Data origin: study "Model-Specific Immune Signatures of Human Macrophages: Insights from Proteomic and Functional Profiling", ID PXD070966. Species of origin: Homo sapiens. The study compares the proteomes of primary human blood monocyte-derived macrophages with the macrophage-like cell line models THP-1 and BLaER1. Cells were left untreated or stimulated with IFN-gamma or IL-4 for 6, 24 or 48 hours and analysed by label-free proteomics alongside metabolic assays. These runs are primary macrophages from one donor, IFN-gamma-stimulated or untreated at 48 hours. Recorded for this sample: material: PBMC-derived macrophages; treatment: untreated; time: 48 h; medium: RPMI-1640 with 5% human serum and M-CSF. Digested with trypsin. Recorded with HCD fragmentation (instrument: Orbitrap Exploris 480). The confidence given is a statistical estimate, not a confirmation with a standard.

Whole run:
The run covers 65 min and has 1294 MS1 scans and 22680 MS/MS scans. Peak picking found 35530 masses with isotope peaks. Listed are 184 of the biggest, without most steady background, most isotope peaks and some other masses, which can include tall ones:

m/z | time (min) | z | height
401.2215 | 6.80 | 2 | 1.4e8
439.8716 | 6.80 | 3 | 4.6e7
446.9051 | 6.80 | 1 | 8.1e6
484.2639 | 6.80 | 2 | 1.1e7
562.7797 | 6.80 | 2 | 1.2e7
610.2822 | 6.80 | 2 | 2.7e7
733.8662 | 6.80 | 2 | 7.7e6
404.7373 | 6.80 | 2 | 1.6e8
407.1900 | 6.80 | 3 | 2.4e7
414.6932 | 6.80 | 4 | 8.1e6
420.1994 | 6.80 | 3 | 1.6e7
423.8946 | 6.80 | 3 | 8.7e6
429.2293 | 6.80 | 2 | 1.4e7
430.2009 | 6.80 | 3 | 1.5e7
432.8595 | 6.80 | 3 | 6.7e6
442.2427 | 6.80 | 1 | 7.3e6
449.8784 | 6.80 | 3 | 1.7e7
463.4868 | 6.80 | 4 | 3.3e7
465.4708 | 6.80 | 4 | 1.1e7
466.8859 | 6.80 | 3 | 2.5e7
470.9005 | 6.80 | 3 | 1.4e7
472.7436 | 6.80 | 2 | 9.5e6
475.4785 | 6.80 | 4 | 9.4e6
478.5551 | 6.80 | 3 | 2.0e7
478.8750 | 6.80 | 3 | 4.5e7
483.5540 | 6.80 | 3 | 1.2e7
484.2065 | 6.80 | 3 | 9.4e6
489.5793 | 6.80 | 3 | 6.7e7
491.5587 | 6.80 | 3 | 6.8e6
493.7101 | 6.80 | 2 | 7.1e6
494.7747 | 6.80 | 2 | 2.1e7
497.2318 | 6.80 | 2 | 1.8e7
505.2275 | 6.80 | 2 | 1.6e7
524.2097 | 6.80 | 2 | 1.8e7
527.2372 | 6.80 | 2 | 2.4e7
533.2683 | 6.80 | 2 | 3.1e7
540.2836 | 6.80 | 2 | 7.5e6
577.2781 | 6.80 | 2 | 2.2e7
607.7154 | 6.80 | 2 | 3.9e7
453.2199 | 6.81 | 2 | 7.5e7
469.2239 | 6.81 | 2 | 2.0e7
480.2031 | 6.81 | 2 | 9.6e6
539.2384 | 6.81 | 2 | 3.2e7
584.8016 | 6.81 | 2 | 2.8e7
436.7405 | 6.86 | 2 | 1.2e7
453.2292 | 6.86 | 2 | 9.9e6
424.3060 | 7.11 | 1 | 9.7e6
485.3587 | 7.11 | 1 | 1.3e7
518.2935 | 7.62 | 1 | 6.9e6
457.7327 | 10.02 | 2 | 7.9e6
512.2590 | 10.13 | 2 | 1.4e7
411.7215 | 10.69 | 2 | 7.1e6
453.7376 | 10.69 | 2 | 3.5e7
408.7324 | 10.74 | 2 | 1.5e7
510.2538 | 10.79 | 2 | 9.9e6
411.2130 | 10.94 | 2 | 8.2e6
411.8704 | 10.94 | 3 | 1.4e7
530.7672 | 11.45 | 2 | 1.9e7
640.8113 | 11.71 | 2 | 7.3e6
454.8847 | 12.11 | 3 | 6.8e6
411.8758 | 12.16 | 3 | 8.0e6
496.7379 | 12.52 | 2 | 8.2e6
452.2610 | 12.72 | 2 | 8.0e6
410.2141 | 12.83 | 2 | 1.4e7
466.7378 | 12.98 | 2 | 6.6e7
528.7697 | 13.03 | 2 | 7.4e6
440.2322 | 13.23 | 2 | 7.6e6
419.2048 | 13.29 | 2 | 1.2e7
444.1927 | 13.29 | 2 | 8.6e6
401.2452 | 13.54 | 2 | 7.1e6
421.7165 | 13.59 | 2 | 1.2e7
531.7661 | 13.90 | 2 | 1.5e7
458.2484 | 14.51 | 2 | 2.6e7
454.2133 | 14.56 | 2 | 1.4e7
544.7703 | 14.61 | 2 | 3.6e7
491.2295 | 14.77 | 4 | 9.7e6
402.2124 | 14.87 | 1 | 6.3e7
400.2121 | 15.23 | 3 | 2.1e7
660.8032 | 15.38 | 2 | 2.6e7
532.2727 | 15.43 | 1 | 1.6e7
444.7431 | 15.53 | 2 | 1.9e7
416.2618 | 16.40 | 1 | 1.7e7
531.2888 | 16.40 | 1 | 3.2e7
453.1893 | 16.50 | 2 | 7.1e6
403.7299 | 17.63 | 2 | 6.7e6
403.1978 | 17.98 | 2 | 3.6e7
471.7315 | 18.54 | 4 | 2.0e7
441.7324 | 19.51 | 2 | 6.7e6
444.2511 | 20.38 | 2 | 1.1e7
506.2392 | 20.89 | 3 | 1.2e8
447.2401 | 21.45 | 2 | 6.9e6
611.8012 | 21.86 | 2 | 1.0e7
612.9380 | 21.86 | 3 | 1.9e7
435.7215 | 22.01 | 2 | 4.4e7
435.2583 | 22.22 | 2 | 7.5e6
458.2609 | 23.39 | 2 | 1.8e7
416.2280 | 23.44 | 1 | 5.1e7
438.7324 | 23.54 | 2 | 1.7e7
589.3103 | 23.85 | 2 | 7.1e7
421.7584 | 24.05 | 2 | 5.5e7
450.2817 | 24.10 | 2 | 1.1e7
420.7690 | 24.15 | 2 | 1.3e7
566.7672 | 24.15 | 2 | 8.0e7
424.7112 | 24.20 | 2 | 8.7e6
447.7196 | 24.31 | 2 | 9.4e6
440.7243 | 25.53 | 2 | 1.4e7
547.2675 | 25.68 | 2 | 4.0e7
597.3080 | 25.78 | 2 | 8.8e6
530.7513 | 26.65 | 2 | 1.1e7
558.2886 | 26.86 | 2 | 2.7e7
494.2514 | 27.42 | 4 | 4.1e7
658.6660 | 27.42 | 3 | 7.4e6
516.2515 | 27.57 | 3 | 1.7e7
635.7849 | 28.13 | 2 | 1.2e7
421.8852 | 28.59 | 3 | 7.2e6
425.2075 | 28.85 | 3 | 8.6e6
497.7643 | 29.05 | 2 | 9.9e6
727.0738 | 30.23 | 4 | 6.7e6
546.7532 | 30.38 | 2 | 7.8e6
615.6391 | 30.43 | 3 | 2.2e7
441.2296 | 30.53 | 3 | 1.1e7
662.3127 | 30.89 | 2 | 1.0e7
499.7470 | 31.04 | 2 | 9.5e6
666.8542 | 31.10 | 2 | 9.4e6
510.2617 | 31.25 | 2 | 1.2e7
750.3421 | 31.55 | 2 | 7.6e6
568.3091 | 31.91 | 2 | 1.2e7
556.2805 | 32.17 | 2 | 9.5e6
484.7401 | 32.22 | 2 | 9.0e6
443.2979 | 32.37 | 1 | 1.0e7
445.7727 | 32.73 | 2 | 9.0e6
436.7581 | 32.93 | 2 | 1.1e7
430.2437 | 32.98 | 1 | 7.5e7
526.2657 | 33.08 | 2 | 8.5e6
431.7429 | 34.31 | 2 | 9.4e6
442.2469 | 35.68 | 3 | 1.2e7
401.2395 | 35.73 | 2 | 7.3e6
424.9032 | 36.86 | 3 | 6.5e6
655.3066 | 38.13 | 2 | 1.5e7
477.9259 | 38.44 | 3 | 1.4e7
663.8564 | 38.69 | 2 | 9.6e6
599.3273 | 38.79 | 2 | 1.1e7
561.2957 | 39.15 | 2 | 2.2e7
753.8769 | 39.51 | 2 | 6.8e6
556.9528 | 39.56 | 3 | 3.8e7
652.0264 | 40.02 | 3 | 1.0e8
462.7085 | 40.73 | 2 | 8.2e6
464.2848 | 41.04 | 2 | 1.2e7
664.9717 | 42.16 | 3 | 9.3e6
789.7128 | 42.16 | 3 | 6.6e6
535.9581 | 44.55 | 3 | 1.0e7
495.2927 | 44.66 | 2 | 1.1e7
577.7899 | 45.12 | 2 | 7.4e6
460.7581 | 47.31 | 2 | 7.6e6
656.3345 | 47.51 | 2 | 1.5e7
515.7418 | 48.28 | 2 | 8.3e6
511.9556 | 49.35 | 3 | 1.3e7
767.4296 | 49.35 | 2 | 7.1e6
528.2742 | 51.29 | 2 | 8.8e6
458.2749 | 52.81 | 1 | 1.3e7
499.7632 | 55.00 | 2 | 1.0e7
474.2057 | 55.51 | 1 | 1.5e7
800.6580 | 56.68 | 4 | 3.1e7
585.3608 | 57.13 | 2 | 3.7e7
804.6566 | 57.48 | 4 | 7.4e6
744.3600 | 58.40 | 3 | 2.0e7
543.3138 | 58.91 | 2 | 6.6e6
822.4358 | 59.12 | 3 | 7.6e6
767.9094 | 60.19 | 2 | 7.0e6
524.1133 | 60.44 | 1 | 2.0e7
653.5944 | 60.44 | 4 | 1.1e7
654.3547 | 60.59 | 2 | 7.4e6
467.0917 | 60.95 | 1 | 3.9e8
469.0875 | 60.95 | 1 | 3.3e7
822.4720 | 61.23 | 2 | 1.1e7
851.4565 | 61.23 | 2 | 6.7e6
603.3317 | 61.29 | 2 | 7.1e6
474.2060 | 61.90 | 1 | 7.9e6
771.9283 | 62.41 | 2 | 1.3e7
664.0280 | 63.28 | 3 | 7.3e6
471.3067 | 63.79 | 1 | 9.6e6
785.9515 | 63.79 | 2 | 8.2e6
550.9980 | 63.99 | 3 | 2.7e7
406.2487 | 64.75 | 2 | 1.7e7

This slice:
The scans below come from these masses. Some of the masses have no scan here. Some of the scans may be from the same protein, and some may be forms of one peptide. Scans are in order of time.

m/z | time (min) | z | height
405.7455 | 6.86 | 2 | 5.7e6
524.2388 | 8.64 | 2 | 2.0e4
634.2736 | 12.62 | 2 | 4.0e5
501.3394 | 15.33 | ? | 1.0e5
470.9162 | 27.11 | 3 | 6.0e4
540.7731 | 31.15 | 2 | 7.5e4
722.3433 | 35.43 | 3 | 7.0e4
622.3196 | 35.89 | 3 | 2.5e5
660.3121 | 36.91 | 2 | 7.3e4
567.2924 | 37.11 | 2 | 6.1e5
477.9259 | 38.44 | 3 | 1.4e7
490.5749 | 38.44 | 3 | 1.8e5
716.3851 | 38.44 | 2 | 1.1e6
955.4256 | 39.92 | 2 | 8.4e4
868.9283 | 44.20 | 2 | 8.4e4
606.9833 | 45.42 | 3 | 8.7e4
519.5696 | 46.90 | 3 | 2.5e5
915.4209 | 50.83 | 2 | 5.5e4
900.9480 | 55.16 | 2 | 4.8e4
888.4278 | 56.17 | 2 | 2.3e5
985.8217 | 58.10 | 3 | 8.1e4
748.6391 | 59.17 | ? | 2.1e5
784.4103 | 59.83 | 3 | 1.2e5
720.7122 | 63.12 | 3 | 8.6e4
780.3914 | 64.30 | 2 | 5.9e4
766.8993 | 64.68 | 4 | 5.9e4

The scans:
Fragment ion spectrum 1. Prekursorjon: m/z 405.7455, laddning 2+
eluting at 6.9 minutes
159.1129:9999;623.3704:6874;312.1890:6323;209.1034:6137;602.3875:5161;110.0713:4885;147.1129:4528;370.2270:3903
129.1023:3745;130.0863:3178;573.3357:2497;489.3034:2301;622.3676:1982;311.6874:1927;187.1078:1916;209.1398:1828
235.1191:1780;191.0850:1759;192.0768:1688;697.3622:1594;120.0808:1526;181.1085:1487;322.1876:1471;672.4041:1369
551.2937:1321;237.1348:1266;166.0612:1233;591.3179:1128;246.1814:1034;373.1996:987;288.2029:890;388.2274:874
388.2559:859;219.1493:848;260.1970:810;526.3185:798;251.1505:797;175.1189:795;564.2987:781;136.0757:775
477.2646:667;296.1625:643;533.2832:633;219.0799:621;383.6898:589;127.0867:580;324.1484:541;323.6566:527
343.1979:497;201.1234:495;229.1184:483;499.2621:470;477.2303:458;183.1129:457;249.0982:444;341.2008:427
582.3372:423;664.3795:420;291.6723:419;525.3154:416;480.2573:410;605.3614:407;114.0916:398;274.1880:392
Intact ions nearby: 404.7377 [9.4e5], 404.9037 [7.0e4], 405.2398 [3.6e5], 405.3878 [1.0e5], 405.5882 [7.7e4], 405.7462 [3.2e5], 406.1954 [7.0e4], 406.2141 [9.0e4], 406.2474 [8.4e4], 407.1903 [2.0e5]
First choice: AHLGTALK (0.99)
Explained peaks:
- y1, 147.1129
- y2, 260.1970
- y5, 489.3034
- y6, 602.3875
- y7^2, 370.2270
- b2, 209.1034
- b3, 322.1876
- b5, 480.2573
- b6, 551.2937
- b7, 664.3795
- y1-H2O, 129.1023
- y1-NH3, 130.0863
- b6-H2O, 533.2832
- a2, 181.1085
- int. LGTA, 343.1979
- H immonium, 110.0713

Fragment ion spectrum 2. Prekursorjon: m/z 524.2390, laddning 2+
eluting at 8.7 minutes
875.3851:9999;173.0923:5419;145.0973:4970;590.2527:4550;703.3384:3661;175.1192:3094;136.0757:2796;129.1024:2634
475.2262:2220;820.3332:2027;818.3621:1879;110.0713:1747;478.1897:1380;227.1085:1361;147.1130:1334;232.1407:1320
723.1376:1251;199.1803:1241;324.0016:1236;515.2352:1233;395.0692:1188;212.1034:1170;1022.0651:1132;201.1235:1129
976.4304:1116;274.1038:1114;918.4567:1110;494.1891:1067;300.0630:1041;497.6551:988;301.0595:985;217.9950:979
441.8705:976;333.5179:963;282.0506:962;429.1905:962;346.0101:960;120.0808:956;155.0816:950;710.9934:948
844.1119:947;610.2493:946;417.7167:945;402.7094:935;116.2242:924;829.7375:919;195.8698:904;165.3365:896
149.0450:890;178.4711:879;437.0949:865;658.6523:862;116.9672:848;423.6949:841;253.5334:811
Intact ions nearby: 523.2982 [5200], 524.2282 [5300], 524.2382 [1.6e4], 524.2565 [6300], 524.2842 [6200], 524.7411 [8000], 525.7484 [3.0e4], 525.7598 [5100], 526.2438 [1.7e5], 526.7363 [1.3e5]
First choice: ATGDLDQDGR (0.99)
Explained peaks:
- y1, 175.1192
- y2, 232.1407
- y4, 475.2262
- y5, 590.2527
- y6, 703.3384
- y7, 818.3621
- y8, 875.3851
- y9, 976.4304
- b2, 173.0923
- y8-H2O^2, 429.1905
- b2-H2O, 155.0816
- b3-H2O, 212.1034
- a2, 145.0973
- parent-H2O^2, 515.2352
- int. TGD, 274.1038

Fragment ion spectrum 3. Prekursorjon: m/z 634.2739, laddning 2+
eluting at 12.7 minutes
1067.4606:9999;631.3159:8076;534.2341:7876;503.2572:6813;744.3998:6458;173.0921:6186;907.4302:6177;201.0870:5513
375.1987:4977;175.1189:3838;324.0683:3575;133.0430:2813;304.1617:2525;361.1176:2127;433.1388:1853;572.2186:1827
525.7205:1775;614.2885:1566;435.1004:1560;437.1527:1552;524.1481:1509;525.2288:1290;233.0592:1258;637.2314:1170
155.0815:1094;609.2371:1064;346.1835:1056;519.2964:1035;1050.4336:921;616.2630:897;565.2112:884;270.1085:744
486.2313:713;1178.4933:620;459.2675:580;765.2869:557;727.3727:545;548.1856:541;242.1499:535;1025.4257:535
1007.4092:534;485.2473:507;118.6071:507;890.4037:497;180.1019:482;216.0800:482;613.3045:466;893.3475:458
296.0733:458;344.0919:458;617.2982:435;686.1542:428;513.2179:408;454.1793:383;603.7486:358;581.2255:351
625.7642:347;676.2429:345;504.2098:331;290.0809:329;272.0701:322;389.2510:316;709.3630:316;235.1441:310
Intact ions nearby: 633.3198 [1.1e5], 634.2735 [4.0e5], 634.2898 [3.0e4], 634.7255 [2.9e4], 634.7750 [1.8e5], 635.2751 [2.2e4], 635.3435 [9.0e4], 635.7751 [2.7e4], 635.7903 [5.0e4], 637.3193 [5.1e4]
First choice: AEC(cam)M(diox)LQQAER (0.90)
Explained peaks:
- y1, 175.1189
- y2, 304.1617
- y3, 375.1987
- y4, 503.2572
- y5, 631.3159
- y6, 744.3998
- y7, 907.4302
- y8, 1067.4606
- y8^2, 534.2341
- b2, 201.0870
- b3, 361.1176
- b4, 524.1481
- b5, 637.2314
- b6, 765.2869
- b7, 893.3475
- y4-H2O, 485.2473
- y4-NH3, 486.2313
- y5-H2O, 613.3045
- y5-NH3, 614.2885
- y6-NH3, 727.3727
- y7-NH3, 890.4037
- y8-NH3, 1050.4336
- y8-H2O^2, 525.2288
- y8-NH3^2, 525.7205
- y9-H2O, 1178.4933
- a2, 173.0921
- a5, 609.2371
- parent-NH3^2, 625.7642
- int. LQ, 242.1499
- int. EC(cam)-H2O, 272.0701
- int. EC(cam), 290.0809
- int. C(cam)M(diox)-CO, 296.0733
- int. C(cam)M(diox), 324.0683
- int. C(cam)M(diox)L, 437.1527
- int. C(cam)M(diox)LQ, 565.2112
- C(cam) immonium, 133.0430

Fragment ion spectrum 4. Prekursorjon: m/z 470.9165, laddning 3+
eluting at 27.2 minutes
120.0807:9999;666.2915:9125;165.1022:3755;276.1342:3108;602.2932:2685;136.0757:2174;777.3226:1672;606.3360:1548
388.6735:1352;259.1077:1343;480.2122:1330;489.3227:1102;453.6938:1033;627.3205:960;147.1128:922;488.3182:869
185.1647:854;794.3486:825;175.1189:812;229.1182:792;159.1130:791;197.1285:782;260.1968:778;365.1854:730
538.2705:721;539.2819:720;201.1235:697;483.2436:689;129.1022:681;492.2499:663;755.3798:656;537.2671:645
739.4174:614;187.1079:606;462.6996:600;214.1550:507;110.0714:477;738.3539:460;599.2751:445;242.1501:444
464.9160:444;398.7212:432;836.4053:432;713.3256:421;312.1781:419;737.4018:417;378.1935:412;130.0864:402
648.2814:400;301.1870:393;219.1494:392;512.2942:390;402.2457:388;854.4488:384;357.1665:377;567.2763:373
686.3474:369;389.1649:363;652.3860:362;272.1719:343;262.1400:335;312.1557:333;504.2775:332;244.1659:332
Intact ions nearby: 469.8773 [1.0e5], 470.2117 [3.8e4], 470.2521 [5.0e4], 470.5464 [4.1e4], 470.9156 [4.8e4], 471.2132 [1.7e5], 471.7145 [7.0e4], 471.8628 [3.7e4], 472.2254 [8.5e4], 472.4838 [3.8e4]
First choice: QLSVEVQDSIHR (0.90)
Explained peaks:
- y1, 175.1189
- y2, 312.1781
- y4, 512.2942
- y5, 627.3205
- y6, 755.3798
- y6^2, 378.1935
- y7, 854.4488
- y8^2, 492.2499
- b2, 242.1501
- y6-NH3, 738.3539
- y8-H2O^2, 483.2436
- b3-NH3, 312.1557
- b5-H2O, 539.2819
- a2, 214.1550
- a3, 301.1870
- parent-H2O^3, 464.9160
- H immonium, 110.0714

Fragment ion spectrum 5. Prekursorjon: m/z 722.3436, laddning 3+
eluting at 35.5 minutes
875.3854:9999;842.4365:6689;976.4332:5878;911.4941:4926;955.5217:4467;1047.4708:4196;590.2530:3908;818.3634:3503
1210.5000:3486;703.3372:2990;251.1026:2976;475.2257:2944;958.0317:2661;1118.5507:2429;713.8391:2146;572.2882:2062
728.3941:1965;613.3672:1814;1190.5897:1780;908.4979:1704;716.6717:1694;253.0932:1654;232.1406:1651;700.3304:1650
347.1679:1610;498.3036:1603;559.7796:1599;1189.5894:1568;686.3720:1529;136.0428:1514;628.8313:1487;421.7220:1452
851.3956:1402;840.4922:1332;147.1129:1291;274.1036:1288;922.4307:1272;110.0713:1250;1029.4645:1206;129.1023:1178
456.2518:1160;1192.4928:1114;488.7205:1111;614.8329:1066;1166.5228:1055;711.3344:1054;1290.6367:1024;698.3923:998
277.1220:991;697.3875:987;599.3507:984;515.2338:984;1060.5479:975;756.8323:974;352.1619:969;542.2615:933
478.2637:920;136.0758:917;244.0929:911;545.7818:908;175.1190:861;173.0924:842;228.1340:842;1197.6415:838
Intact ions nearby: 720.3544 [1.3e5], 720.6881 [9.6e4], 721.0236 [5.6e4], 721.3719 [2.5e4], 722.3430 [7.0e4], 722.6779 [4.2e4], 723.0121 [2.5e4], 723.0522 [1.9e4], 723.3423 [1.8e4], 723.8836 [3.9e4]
Against scan 2, this peptide measures about 1117.55 Da heavier. The peaks in common include scan 2's y1, y2, y4, y5, y6, y7, y8 and y9. Shifted by that mass: scan 2's b2 to 1290.6367 (b11 here).
First choice: VREITENLM(diox)ATGDLDQDGR (0.90)
Explained peaks:
- y1, 175.1190
- y2, 232.1406
- y3, 347.1679
- y4, 475.2257
- y5, 590.2530
- y6, 703.3372
- y7, 818.3634
- y8, 875.3854
- y9, 976.4332
- y9^2, 488.7205
- y10, 1047.4708
- y11, 1210.5000
- b4, 498.3036
- b5, 599.3507
- b6, 728.3941
- b7, 842.4365
- b7^2, 421.7220
- b8, 955.5217
- b8^2, 478.2637
- b9, 1118.5507
- b9^2, 559.7796
- b10, 1189.5894
- b11, 1290.6367
- y10-H2O, 1029.4645
- y10-H2O^2, 515.2338
- y11-H2O, 1192.4928
- parent-NH3^3, 716.6717
- int. AT, 173.0924
- int. NL, 228.1340
- int. EN, 244.0929
- int. TGD, 274.1036
- int. LM(diox), 277.1220
- b10 isotope, 1190.5897

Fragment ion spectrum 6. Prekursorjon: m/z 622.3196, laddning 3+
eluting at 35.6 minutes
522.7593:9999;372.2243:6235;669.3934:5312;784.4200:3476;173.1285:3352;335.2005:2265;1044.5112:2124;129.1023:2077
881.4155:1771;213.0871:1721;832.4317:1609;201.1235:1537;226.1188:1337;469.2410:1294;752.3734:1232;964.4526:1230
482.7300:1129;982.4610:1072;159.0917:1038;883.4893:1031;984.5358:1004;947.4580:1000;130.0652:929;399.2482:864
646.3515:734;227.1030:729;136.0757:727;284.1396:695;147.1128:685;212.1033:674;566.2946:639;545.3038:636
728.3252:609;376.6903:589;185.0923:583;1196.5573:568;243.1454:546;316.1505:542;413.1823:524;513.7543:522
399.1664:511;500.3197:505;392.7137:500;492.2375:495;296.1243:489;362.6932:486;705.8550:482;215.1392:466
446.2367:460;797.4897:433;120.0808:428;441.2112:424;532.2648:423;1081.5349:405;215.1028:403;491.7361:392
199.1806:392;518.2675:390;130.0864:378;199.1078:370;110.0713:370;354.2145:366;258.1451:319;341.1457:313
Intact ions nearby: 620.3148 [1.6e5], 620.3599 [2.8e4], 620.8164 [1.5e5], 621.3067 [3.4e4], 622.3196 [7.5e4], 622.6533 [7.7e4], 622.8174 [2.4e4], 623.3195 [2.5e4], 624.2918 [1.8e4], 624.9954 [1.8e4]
First choice: KNPEPWETVDPTVPQK (0.99)
Explained peaks:
- y1, 147.1128
- y3, 372.2243
- y6, 669.3934
- y6^2, 335.2005
- y7, 784.4200
- y7^2, 392.7137
- y8, 883.4893
- y9, 984.5358
- b2, 243.1454
- b4, 469.2410
- b5, 566.2946
- b6, 752.3734
- b6^2, 376.6903
- b7, 881.4155
- b7^2, 441.2112
- b8, 982.4610
- b8^2, 491.7361
- b9, 1081.5349
- b10, 1196.5573
- y1-H2O, 129.1023
- y1-NH3, 130.0864
- y2-NH3, 258.1451
- y3-H2O, 354.2145
- b2-NH3, 226.1188
- b8-H2O, 964.4526
- b8-H2O^2, 482.7300
- b9-H2O^2, 532.2648
- int. TV-CO, 173.1285
- int. DP-CO, 185.0923
- int. PT, 199.1078
- int. TV, 201.1235
- int. NP, 212.1033
- int. DP, 213.0871
- int. VD, 215.1028
- int. PE, 227.1030
- int. PW, 284.1396
- int. TVD, 316.1505
- int. NPE, 341.1457
- int. EPW, 413.1823
- int. PWETVD, 728.3252
- W immonium, 159.0917

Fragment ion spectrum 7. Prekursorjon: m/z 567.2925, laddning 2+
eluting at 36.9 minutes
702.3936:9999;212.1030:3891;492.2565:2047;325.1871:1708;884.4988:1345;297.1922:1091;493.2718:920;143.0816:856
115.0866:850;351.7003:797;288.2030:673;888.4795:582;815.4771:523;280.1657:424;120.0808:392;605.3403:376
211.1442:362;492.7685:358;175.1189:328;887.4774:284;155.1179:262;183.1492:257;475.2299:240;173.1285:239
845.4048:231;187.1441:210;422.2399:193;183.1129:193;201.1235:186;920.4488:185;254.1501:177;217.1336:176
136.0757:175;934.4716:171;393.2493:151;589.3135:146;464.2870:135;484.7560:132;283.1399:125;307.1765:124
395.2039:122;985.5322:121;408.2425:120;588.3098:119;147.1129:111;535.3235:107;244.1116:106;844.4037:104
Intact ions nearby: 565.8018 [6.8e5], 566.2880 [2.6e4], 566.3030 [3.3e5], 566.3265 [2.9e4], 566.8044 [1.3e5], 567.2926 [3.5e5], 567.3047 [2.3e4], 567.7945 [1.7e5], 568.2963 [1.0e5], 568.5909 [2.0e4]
First choice: unassigned

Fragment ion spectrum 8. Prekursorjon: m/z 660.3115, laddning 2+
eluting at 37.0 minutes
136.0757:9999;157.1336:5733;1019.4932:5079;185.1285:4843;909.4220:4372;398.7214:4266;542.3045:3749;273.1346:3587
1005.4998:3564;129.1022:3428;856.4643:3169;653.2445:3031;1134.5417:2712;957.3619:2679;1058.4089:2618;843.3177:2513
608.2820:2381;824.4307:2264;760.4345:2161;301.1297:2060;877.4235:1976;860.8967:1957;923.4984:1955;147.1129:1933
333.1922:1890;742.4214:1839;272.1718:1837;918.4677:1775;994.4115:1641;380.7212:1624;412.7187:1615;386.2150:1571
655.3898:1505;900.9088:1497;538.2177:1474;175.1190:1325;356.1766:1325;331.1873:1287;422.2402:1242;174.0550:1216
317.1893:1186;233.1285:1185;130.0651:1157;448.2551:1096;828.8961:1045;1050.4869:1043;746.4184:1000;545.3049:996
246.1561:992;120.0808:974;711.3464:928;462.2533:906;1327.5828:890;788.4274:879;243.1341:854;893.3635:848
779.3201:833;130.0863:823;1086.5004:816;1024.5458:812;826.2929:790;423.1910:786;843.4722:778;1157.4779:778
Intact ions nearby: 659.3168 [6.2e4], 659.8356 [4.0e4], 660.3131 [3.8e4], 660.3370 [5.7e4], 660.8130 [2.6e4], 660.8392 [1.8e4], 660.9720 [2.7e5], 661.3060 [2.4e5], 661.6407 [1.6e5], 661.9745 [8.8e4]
First choice: NWM(diox)NSLGVNPR (0.90)
Explained peaks:
- y1, 175.1190
- y2, 272.1718
- y3, 386.2150
- y5, 542.3045
- y6, 655.3898
- y7, 742.4214
- y8, 856.4643
- y9, 1019.4932
- b2, 301.1297
- a2, 273.1346

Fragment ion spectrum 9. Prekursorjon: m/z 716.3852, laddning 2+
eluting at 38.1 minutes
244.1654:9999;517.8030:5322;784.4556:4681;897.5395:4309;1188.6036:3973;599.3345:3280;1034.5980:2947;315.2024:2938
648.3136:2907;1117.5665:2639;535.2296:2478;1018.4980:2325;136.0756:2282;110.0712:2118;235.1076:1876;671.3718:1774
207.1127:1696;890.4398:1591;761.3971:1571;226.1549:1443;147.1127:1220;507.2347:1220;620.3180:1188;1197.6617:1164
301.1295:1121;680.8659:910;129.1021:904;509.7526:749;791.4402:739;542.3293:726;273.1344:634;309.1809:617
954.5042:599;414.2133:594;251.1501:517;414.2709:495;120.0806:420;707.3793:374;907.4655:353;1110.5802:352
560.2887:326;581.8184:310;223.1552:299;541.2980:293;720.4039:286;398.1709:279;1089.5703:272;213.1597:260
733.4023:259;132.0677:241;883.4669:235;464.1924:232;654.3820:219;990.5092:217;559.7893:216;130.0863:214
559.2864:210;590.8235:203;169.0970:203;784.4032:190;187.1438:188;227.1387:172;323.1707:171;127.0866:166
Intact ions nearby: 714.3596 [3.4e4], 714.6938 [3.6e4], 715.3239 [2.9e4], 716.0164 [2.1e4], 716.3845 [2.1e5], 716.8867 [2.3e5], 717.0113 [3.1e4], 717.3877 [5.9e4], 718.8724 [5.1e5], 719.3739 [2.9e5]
First choice: AYYHLLEQVAPK (0.99)
Explained peaks:
- y1, 147.1127
- y2, 244.1654
- y3, 315.2024
- y4, 414.2709
- y5, 542.3293
- y6, 671.3718
- y7, 784.4556
- y8, 897.5395
- y9, 1034.5980
- y9^2, 517.8030
- y10, 1197.6617
- y10^2, 599.3345
- y11^2, 680.8659
- b2, 235.1076
- b3, 398.1709
- b4, 535.2296
- b5, 648.3136
- b6, 761.3971
- b7, 890.4398
- b8, 1018.4980
- b8^2, 509.7526
- b9, 1117.5665
- b9^2, 559.2864
- b10, 1188.6036
- y1-H2O, 129.1021
- y1-NH3, 130.0863
- y2-H2O, 226.1549
- y2-NH3, 227.1387
- y10-NH3^2, 590.8235
- a2, 207.1127
- a4, 507.2347
- a5, 620.3180
- a6, 733.4023
- a8, 990.5092
- a9, 1089.5703
- parent-H2O^2, 707.3793
- int. AP, 169.0970
- int. HL-CO, 223.1552
- int. HL, 251.1501
- int. YH-CO, 273.1344
- int. YH, 301.1295
- int. YHL, 414.2133
- int. YYH, 464.1924
- H immonium, 110.0712
- Y immonium, 136.0756
- b9^2 isotope, 559.7893

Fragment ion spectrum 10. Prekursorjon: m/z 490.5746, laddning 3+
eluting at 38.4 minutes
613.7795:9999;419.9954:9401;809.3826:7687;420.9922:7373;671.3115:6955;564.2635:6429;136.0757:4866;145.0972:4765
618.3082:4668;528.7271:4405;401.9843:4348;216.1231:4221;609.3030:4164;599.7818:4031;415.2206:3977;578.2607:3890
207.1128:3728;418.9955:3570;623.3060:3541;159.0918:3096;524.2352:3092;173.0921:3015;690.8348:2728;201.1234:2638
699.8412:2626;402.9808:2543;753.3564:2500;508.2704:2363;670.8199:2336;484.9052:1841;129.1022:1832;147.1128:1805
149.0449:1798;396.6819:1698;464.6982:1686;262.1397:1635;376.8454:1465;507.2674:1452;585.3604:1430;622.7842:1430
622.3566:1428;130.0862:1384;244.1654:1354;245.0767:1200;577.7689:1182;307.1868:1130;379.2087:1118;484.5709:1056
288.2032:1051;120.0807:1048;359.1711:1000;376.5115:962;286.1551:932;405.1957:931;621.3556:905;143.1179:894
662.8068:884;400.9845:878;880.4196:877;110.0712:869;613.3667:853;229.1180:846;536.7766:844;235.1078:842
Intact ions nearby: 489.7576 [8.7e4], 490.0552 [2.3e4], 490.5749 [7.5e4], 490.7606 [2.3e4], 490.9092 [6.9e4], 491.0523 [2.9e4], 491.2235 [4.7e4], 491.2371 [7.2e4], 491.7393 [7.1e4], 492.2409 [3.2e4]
Relative to scan 9, this peptide measures about 37.95 Da heavier. Recurring here: scan 9's b2, y1 and y2. Moved by the same mass, divided by the ion's charge: that scan's b8^2 to 528.7271, b9^2 to 578.2607, y9^2 to 536.7766, y10^2 to 618.3082, y11^2 to 699.8412.
First choice: AYYHLLEQVAPK with a calcium ion in place of two protons (+37.947 Da) (unlocalised) (0.90)
Explained peaks:
- y1, 147.1128
- y2, 244.1654
- y9^2, 536.7766
- y10^2, 618.3082
- y11^2, 699.8412
- b2, 235.1078
- b7^2, 464.6982
- b8^2, 528.7271
- b9^2, 578.2607
- b10^2, 613.7795
- y1-H2O, 129.1022
- y1-NH3, 130.0862
- y10-H2O^2, 609.3030
- y11-H2O^2, 690.8348
- a2, 207.1128
- parent-H2O^3, 484.5709
- H immonium, 110.0712
- Y immonium, 136.0757
- parent-H2O^3 isotope, 484.9052

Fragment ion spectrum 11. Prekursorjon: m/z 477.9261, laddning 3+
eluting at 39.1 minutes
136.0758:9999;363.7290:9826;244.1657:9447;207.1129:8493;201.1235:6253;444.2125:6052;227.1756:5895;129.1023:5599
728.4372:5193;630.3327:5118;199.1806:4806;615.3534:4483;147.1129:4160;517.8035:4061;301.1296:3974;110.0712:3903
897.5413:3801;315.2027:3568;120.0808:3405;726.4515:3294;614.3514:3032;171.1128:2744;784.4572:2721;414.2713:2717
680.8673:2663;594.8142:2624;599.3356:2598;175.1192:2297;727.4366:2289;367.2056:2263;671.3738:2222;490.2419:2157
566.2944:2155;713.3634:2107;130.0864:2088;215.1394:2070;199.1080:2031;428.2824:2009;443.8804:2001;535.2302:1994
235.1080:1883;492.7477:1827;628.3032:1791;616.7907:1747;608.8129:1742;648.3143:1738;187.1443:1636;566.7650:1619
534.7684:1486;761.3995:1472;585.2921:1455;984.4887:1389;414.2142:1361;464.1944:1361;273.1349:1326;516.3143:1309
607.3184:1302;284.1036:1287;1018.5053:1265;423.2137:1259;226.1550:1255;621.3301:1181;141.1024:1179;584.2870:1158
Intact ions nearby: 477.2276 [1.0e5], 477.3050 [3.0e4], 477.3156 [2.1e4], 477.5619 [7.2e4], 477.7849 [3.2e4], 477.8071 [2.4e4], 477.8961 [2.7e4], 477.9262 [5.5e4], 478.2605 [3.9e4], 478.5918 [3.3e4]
The same neutral mass as scan 9, in a different charge state. Shared peaks include scan 9's y3, y4, y6, y7, y8, y9^2, y10^2 and y11^2.
First choice: AYYHLLEQVAPK (0.99)
Explained peaks:
- y1, 147.1129
- y2, 244.1657
- y3, 315.2027
- y4, 414.2713
- y6, 671.3738
- y7, 784.4572
- y8, 897.5413
- y9^2, 517.8035
- y10^2, 599.3356
- y11^2, 680.8673
- b2, 235.1080
- b4, 535.2302
- b5, 648.3143
- b6, 761.3995
- b8, 1018.5053
- y1-H2O, 129.1023
- y1-NH3, 130.0864
- y2-H2O, 226.1550
- a2, 207.1129
- int. YHL, 414.2142
- int. YYH, 464.1944
- H immonium, 110.0712
- Y immonium, 136.0758

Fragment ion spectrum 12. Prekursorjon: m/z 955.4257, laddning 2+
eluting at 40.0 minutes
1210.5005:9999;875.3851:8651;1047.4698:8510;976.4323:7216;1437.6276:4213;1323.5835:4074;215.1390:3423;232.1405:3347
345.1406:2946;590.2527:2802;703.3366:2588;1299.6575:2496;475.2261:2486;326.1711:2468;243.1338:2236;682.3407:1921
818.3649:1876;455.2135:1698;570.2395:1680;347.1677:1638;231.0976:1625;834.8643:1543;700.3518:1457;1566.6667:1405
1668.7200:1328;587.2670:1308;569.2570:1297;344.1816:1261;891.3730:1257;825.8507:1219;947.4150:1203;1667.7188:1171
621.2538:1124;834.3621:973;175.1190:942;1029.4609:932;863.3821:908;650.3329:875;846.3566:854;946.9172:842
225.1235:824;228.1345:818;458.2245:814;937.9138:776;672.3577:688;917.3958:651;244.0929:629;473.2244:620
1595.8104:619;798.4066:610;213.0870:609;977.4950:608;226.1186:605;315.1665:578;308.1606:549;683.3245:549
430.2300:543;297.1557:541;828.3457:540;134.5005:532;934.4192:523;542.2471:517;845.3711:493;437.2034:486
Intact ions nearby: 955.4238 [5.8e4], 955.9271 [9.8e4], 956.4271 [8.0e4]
Compared with scan 5, the neutral mass is about 255.17 Da lighter. Recurring here: scan 5's y4, y5, y6, y7, y8, y9, y10 and y11. Shifted by that mass: scan 5's b4 to 243.1338 (b2 here), b5 to 344.1816 (b3 here), b6 to 473.2244 (b4 here), b7 to 587.2670 (b5 here), b8 to 700.3518 (b6 here).
First choice: EITENLM(diox)ATGDLDQDGR (0.90)
Explained peaks:
- y1, 175.1190
- y2, 232.1405
- y3, 347.1677
- y4, 475.2261
- y5, 590.2527
- y6, 703.3366
- y7, 818.3649
- y8, 875.3851
- y9, 976.4323
- y10, 1047.4698
- y11, 1210.5005
- y12, 1323.5835
- y13, 1437.6276
- y14, 1566.6667
- y15, 1667.7188
- y15^2, 834.3621
- b2, 243.1338
- b3, 344.1816
- b4, 473.2244
- b5, 587.2670
- b6, 700.3518
- b7, 863.3821
- b8, 934.4192
- y10-H2O, 1029.4609
- y15-NH3^2, 825.8507
- b2-H2O, 225.1235
- b3-H2O, 326.1711
- b4-H2O, 455.2135
- b5-H2O, 569.2570
- b5-NH3, 570.2395
- b6-H2O, 682.3407
- b6-NH3, 683.3245
- b7-H2O, 845.3711
- b7-NH3, 846.3566
- b8-NH3, 917.3958
- a2, 215.1390
- a6, 672.3577
- parent-NH3^2, 946.9172
- int. TE-H2O, 213.0870
- int. NL, 228.1345
- int. TE, 231.0976
- int. EN, 244.0929
- int. TEN, 345.1406
- int. ITEN, 458.2245
- y15^2 isotope, 834.8643
- parent-NH3^2 isotope, 947.4150
- y15 isotope, 1668.7200

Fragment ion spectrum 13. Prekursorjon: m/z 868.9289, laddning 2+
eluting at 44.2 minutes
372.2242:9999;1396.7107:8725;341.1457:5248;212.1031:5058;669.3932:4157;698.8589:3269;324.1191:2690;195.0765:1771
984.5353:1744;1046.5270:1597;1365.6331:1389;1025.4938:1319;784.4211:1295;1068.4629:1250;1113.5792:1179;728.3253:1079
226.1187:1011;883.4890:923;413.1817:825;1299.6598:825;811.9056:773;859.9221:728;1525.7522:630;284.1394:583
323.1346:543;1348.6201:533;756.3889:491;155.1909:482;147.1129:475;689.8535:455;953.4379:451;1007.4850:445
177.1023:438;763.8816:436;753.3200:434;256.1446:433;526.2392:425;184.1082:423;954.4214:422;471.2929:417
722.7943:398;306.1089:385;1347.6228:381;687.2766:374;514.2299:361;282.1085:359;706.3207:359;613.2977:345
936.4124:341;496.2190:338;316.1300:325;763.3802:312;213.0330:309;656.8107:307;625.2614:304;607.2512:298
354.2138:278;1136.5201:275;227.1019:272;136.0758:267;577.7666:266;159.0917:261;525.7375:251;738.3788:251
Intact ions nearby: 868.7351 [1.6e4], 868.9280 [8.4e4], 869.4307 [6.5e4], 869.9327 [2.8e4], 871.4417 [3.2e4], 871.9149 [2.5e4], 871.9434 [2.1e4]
Compared with scan 6, the neutral mass is about 128.09 Da lighter. Shared peaks include that scan's y1, y3, y6, y7, y8 and y9. Shifted by that mass: that scan's b4 to 341.1457 (b3 here), b7 to 753.3200 (b6 here), b9 to 953.4379 (b8 here), b10 to 1068.4629 (b9 here).
First choice: NPEPWETVDPTVPQK (0.99)
Explained peaks:
- y1, 147.1129
- y3, 372.2242
- y4, 471.2929
- y6, 669.3932
- y7, 784.4211
- y8, 883.4890
- y9, 984.5353
- y10, 1113.5792
- y11, 1299.6598
- y12, 1396.7107
- y12^2, 698.8589
- y13, 1525.7522
- y13^2, 763.3802
- y14^2, 811.9056
- b2, 212.1031
- b3, 341.1457
- b6, 753.3200
- b8, 953.4379
- b9, 1068.4629
- b12, 1365.6331
- y3-H2O, 354.2138
- y12-H2O^2, 689.8535
- b2-NH3, 195.0765
- b3-H2O, 323.1346
- b3-NH3, 324.1191
- b5-NH3, 607.2512
- b8-NH3, 936.4124
- b12-H2O, 1347.6228
- a2, 184.1082
- parent-H2O^2, 859.9221
- int. PQ, 226.1187
- int. PE, 227.1019
- int. PW-CO, 256.1446
- int. PW, 284.1394
- int. WE, 316.1300
- int. EPW, 413.1817
- int. PWET, 514.2299
- int. PWETV, 613.2977
- int. PWETVD, 728.3253
- W immonium, 159.0917
- y13^2 isotope, 763.8816
- b12-H2O isotope, 1348.6201

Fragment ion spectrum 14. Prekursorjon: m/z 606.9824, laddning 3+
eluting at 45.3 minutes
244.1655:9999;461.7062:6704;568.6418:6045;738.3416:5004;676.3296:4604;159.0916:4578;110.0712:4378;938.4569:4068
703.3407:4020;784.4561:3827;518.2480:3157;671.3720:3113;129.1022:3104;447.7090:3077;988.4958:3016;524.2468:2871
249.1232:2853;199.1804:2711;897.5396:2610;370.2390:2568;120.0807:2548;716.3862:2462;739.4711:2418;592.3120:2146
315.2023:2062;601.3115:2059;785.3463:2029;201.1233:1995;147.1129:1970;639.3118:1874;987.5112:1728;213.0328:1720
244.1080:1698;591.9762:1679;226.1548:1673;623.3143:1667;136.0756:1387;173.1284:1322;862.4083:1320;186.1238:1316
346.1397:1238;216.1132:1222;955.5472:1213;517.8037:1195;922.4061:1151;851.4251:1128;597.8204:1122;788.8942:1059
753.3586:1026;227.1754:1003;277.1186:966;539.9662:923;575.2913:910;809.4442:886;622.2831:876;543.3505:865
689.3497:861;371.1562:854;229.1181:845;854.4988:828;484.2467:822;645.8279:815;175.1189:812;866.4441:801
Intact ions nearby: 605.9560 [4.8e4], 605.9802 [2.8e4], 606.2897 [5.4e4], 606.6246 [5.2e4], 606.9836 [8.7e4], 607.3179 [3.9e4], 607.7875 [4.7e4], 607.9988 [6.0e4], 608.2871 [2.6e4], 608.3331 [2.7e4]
Compared with scan 11, the neutral mass is about 387.17 Da heavier. Shared peaks include scan 11's y1, y2, y3, y6, y7, y8 and y9^2. Moved by the same mass: that scan's b2 to 622.2831 (b5 here), b4 to 922.4061 (b7 here).
First choice: DSK(cam)AYYHLLEQVAPK (0.70)
Explained peaks:
- y1, 147.1129
- y2, 244.1655
- y3, 315.2023
- y6, 671.3720
- y7, 784.4561
- y8, 897.5396
- y9^2, 517.8037
- y12^2, 716.3862
- y14^3, 568.6418
- b5, 622.2831
- b6, 785.3463
- b7, 922.4061
- b7^2, 461.7062
- b8^2, 518.2480
- b10^2, 639.3118
- b11^2, 703.3407
- y1-H2O, 129.1022
- y2-H2O, 226.1548
- b3-NH3, 371.1562
- parent-NH3^3, 601.3115
- H immonium, 110.0712
- Y immonium, 136.0756

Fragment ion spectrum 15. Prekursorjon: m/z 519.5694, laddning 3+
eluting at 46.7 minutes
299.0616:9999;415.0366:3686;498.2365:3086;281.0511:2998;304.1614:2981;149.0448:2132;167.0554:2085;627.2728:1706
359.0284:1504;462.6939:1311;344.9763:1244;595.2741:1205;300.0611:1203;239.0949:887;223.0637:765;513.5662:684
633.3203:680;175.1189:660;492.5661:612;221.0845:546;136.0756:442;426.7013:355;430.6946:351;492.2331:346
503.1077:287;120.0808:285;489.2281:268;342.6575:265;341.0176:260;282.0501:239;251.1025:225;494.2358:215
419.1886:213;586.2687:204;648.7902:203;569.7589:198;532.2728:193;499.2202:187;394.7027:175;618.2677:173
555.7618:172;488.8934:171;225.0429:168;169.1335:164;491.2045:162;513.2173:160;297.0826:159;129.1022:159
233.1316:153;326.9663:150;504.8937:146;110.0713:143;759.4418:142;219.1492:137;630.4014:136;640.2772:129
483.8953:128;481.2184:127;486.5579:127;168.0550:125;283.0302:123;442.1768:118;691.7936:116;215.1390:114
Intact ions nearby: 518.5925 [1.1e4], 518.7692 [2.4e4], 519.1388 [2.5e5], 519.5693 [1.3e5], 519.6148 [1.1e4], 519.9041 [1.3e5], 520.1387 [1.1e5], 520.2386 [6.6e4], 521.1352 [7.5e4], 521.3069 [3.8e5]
First choice: M(ox)INLSVPDTIDER with a calcium ion in place of two protons (+37.947 Da); the site is not settled (0.40)
Explained peaks:
- y1, 175.1189
- y2, 304.1614
- y3, 419.1886
- y4, 532.2728
- y5, 633.3203
- y7^2, 442.1768
- y11^2, 648.7902
- y11-NH3^2, 640.2772
- a2, 233.1316
- parent-CH4SO^3, 498.2365
- parent-H2O^3, 513.5662

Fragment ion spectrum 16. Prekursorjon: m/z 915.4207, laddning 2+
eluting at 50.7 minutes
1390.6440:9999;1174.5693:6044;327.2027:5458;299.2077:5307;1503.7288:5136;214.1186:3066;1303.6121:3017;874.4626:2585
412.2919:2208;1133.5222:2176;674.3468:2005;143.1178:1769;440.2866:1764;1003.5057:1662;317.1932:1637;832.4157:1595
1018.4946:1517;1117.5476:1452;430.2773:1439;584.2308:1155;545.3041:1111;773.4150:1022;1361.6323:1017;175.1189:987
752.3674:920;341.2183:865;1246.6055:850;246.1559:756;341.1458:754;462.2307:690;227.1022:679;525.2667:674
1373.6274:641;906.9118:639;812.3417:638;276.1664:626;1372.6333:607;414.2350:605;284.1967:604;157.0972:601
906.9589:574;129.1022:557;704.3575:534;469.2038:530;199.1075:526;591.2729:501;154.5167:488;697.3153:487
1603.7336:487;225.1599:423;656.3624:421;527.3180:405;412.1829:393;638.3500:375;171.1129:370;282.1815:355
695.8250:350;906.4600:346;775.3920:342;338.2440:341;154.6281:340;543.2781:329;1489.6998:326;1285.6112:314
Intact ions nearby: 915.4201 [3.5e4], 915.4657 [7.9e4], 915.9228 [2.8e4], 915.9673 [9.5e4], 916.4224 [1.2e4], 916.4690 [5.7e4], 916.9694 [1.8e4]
First choice: PENQDIDWGALEGETR (0.99)
Explained peaks:
- y1, 175.1189
- y2, 276.1664
- y4, 462.2307
- y5, 591.2729
- y6, 704.3575
- y7, 775.3920
- y8, 832.4157
- y9, 1018.4946
- y10, 1133.5222
- y11, 1246.6055
- y12, 1361.6323
- y13, 1489.6998
- y14, 1603.7336
- b2, 227.1022
- b3, 341.1458
- b4, 469.2038
- b5, 584.2308
- b6, 697.3153
- b7, 812.3417
- a2, 199.1075
- parent-NH3^2, 906.9118

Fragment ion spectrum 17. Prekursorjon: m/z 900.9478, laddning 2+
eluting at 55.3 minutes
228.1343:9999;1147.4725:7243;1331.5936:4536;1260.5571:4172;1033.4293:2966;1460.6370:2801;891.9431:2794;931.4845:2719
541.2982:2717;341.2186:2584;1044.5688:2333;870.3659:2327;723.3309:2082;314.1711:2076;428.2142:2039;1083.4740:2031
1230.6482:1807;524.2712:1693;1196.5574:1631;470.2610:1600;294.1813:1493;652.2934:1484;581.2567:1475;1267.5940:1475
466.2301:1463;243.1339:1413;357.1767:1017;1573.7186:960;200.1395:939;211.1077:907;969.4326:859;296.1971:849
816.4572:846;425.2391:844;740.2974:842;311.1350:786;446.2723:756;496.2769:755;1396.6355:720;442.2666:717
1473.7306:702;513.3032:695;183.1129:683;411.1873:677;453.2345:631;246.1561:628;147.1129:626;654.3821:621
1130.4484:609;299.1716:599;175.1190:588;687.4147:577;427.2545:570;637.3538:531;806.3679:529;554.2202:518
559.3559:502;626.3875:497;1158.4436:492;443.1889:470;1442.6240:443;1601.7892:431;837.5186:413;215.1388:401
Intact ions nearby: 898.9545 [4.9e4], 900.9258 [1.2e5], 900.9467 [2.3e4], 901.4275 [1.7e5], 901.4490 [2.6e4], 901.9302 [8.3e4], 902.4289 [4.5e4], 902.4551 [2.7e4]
First choice: QAQDQWLDEQLSIAR (0.99)
Explained peaks:
- y1, 175.1190
- y2, 246.1561
- y4, 446.2723
- y5, 559.3559
- y6, 687.4147
- y7, 816.4572
- y8, 931.4845
- y9, 1044.5688
- y10, 1230.6482
- y12, 1473.7306
- y13, 1601.7892
- b4, 443.1889
- b3-NH3, 311.1350
- b5-NH3, 554.2202
- b6-NH3, 740.2974
- parent-H2O^2, 891.9431
Looks chimeric with: LNLEAINYM(ox)AADGDFK [z=2] - y1 147.1129, b2 228.1343, y2 294.1813, b3 341.2186, y4 466.2301, b4 470.2610, b5 541.2982, y5 581.2567, y6 652.2934, b6 654.3821, y7 723.3309, y8 870.3659, y9 1033.4293, y10 1147.4725, y11 1260.5571, y12 1331.5936, y13 1460.6370, y14 1573.7186

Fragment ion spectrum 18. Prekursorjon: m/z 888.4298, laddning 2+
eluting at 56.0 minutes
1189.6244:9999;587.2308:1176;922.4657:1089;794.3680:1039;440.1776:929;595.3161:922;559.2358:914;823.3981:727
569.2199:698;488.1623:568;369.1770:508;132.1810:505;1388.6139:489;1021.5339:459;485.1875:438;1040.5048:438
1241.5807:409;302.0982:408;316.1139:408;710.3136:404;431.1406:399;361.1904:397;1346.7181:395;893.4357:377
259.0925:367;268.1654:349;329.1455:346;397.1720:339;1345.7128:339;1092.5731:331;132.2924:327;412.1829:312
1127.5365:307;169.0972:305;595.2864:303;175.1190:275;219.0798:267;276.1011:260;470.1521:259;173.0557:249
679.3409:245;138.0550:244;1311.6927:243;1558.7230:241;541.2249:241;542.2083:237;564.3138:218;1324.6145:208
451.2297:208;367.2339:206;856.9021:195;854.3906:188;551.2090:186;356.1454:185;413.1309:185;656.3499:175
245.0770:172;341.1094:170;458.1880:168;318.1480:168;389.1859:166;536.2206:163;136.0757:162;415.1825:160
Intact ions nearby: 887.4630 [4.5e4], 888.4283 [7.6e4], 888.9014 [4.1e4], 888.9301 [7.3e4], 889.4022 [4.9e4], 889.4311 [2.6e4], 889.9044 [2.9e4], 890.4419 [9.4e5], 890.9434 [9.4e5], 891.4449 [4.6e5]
First choice: GDEEGVPAVVIDM(diox)SGLR (0.85)
Explained peaks:
- y1, 175.1190
- y5, 595.2864
- y6, 710.3136
- y7, 823.3981
- y8, 922.4657
- y9, 1021.5339
- y10, 1092.5731
- y11, 1189.6244
- y11^2, 595.3161
- y13, 1345.7128
- b2, 173.0557
- b3, 302.0982
- b4, 431.1406
- b5, 488.1623
- b6, 587.2308
- b9, 854.3906
- b4-H2O, 413.1309
- b5-H2O, 470.1521
- b6-H2O, 569.2199
- a6, 559.2358
- int. PA, 169.0972
- int. DE, 245.0770
- int. EE, 259.0925
- int. VPA, 268.1654
- int. EEG, 316.1139
- int. VPAV, 367.2339
- int. EEGV, 415.1825
- y13 isotope, 1346.7181

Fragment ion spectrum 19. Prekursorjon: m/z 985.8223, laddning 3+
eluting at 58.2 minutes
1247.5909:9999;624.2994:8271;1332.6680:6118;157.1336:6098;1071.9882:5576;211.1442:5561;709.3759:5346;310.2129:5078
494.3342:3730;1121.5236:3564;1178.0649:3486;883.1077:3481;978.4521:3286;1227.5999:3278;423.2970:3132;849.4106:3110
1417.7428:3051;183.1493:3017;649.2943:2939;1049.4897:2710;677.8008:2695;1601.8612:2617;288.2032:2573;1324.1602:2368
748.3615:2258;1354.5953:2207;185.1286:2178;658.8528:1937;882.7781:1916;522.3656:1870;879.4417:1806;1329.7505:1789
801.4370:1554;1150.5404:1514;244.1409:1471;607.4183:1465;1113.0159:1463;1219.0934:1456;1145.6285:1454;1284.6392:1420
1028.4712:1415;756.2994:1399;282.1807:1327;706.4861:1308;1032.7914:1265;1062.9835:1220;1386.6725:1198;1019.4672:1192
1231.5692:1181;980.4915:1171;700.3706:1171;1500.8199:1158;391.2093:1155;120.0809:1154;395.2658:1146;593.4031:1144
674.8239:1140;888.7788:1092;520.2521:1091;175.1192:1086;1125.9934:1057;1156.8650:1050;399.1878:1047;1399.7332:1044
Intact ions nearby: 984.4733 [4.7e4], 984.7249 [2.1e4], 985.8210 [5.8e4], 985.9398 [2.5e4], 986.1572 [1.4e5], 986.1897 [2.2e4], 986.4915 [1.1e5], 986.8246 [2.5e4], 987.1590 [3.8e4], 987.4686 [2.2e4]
First choice: unknown

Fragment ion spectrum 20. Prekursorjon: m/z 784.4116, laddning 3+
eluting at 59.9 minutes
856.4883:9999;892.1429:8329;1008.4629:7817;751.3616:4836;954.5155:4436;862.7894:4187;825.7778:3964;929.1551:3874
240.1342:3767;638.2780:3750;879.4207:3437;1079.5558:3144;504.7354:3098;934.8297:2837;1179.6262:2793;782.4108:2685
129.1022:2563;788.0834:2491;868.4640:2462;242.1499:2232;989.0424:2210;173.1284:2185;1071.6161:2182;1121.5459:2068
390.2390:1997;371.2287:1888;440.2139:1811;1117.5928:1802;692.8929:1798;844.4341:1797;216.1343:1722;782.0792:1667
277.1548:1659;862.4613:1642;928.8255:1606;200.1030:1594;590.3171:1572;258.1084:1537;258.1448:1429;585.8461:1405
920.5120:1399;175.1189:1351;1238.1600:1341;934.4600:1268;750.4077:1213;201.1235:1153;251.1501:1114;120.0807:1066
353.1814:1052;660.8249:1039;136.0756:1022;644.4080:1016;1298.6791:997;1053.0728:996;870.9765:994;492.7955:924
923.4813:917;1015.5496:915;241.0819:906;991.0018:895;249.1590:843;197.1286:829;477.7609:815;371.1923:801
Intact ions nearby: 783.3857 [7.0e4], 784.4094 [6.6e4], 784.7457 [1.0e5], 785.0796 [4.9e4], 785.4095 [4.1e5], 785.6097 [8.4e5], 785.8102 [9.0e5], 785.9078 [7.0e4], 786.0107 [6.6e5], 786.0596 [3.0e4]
First choice: unknown

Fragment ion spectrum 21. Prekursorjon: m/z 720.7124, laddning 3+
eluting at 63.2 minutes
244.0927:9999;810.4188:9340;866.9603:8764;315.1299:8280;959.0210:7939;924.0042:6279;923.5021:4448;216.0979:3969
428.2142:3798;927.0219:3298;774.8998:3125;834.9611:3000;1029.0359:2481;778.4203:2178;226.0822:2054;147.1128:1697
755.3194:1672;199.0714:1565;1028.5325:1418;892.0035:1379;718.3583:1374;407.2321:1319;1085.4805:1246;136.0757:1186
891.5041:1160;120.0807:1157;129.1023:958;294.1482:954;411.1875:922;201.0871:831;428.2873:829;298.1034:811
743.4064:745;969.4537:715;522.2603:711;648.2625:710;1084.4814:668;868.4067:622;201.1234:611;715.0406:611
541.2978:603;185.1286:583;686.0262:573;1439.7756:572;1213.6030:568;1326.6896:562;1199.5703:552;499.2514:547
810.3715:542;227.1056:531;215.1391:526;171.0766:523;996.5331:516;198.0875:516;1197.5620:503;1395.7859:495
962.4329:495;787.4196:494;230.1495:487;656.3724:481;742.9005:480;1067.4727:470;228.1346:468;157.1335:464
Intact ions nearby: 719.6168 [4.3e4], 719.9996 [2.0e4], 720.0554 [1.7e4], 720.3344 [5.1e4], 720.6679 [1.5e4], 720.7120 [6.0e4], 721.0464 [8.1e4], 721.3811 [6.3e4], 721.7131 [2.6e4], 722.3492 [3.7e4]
First choice: NEALIALLREGESLEDLM(ox)K (0.99)
Explained peaks:
- y1, 147.1128
- y2, 294.1482
- y3, 407.2321
- y4, 522.2603
- y12^2, 718.3583
- y13^2, 774.8998
- y14^2, 810.4188
- y15^2, 866.9603
- y16^2, 923.5021
- y17^2, 959.0210
- b2, 244.0927
- b3, 315.1299
- b4, 428.2142
- b5, 541.2978
- y1-H2O, 129.1023
- y2-CH4SO, 230.1495
- y7-CH4SO, 787.4196
- y13-CH4SO^2, 742.9005
- y14-CH4SO^2, 778.4203
- y15-CH4SO^2, 834.9611
- y16-CH4SO^2, 891.5041
- y17-CH4SO^2, 927.0219
- b2-H2O, 226.0822
- b3-NH3, 298.1034
- b4-NH3, 411.1875
- a2, 216.0979
- parent-NH3^3, 715.0406
- int. AL-CO, 157.1335
- int. AL, 185.1286
- int. EA, 201.0871
- int. SL, 201.1234
- y13-CH4SO^2 isotope, 743.4064
- y16-CH4SO^2 isotope, 892.0035
- y16^2 isotope, 924.0042

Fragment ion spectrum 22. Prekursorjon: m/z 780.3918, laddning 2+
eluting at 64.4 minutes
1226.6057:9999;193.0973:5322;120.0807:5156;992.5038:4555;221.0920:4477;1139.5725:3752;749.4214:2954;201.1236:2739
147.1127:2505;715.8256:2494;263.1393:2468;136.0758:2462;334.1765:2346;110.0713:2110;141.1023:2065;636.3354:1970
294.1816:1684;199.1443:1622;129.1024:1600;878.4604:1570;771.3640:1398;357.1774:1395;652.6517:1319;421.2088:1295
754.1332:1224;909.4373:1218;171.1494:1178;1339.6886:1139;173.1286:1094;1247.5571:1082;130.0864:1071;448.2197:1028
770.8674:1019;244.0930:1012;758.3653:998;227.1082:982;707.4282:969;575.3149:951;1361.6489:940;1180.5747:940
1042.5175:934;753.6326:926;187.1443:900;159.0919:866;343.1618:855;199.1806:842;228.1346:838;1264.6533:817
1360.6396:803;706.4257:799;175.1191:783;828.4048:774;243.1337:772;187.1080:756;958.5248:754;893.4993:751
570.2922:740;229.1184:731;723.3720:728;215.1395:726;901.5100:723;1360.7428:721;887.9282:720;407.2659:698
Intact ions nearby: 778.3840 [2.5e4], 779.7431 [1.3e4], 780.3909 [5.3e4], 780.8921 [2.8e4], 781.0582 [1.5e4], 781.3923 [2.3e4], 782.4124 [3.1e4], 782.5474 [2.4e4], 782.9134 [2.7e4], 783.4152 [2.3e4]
First choice: GYISFNELNDLFK (0.99)
Explained peaks:
- y1, 147.1127
- y2, 294.1816
- y3, 407.2659
- y5, 636.3354
- y6, 749.4214
- y7, 878.4604
- y8, 992.5038
- y9, 1139.5725
- y9^2, 570.2922
- y10, 1226.6057
- y11, 1339.6886
- b2, 221.0920
- b3, 334.1765
- b4, 421.2088
- y1-H2O, 129.1024
- y1-NH3, 130.0864
- a2, 193.0973
- int. IS-CO, 173.1286
- int. IS, 201.1236
- int. EL-CO, 215.1395
- int. LN, 228.1346
- int. DL, 229.1184
- int. EL, 243.1337
- int. NE, 244.0930
- int. LND, 343.1618
- int. NEL, 357.1774
- F immonium, 120.0807
- Y immonium, 136.0758

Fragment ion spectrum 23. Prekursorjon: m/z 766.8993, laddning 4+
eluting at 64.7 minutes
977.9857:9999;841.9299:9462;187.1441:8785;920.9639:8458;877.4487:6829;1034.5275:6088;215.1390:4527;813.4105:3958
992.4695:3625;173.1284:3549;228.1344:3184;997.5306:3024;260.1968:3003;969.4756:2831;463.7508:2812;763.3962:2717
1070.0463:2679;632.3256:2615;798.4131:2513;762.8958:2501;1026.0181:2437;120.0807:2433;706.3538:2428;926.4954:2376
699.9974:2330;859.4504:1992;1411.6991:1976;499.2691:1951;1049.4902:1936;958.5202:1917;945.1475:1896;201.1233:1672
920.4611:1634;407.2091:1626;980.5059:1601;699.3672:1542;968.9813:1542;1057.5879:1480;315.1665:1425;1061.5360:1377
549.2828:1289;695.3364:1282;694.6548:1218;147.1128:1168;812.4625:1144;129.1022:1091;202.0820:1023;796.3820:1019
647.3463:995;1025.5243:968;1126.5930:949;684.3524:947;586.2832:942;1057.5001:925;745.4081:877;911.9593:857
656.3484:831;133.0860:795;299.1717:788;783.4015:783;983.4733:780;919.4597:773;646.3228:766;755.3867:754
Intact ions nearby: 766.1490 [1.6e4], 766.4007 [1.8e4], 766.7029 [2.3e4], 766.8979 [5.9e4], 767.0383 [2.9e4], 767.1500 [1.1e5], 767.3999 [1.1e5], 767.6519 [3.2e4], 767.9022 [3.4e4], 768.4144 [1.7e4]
First choice: TIQENLNLALNSASAIGC(cam)HVVNIGAEDLK (0.99)
Explained peaks:
- y1, 147.1128
- y2, 260.1968
- y6, 632.3256
- y7, 745.4081
- y8, 859.4504
- y9, 958.5202
- y10, 1057.5879
- y13, 1411.6991
- y13^2, 706.3538
- y14^2, 762.8958
- y15^2, 798.4131
- y16^2, 841.9299
- y17^2, 877.4487
- y18^2, 920.9639
- y19^2, 977.9857
- y20^2, 1034.5275
- y21^2, 1070.0463
- y22^2, 1126.5930
- b2, 215.1390
- b5, 586.2832
- b6, 699.3672
- b7, 813.4105
- b8, 926.4954
- b9, 997.5306
- y1-H2O, 129.1022
- y18-H2O^2, 911.9593
- y19-H2O^2, 968.9813
- y19-NH3^2, 969.4756
- y20-H2O^2, 1025.5243
- y20-NH3^2, 1026.0181
- y21-NH3^2, 1061.5360
- b7-NH3, 796.3820
- b9-NH3, 980.5059
- a2, 187.1441
- int. NS, 202.0820
- int. NL, 228.1344
- int. NLA, 299.1717
- int. LNS, 315.1665
- y14^2 isotope, 763.3962

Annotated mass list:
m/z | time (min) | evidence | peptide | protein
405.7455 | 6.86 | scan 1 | AHLGTALK | RPS23
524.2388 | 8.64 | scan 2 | ATGDLDQDGR | LCP1
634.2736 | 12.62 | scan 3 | AEC(cam)M(diox)LQQAER | LCP1
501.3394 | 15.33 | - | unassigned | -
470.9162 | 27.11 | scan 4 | QLSVEVQDSIHR | RIN3
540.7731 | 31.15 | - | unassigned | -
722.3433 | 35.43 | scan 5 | VREITENLM(diox)ATGDLDQDGR | LCP1
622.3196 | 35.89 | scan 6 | KNPEPWETVDPTVPQK | NMES1
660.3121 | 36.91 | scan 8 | NWM(diox)NSLGVNPR | LCP1
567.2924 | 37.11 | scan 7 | unassigned | -
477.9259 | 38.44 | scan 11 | AYYHLLEQVAPK | LCP1
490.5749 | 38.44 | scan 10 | AYYHLLEQVAPK with a calcium ion in place of two protons (+37.947 Da); the site is not settled | LCP1
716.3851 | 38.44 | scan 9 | AYYHLLEQVAPK | LCP1
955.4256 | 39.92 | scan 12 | EITENLM(diox)ATGDLDQDGR | LCP1
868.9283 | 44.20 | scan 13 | NPEPWETVDPTVPQK | NMES1
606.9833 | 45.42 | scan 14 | DSK(cam)AYYHLLEQVAPK (uncertain) | LCP1, if the peptide is right
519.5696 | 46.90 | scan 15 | M(ox)INLSVPDTIDER, carrying a calcium ion in place of two protons (+37.947 Da) at an undetermined site (only a guess) | LCP1 (or a close relative), if the peptide is right
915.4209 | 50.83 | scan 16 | PENQDIDWGALEGETR | LCP1
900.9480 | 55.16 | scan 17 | QAQDQWLDEQLSIAR | CPPED1
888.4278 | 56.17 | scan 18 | GDEEGVPAVVIDM(diox)SGLR | LCP1
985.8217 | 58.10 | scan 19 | unassigned | -
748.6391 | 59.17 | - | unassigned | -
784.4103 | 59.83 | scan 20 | unassigned | -
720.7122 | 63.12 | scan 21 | NEALIALLREGESLEDLM(ox)K | LCP1
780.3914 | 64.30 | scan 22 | GYISFNELNDLFK | LCP1
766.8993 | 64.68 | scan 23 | TIQENLNLALNSASAIGC(cam)HVVNIGAEDLK | LCP1

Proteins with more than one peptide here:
- Scans 2, 3, 5, 8, 9, 10, 11, 12, 16, 18, 21, 22 and 23: 11 peptides of Plastin-2 (LCP1, P13796). These scans cover residues 27-39, 50-68, 189-217, 245-263, 298-326, 334-343, 380-395 and 402-412 of its 627 residues. Scans 14 and 15 may belong here too.
- Scans 6 and 13: 2 peptides of Normal mucosa of esophagus-specific gene 1 protein (NMES1, Q9C002). These scans cover residues 46-61 of its 83 residues.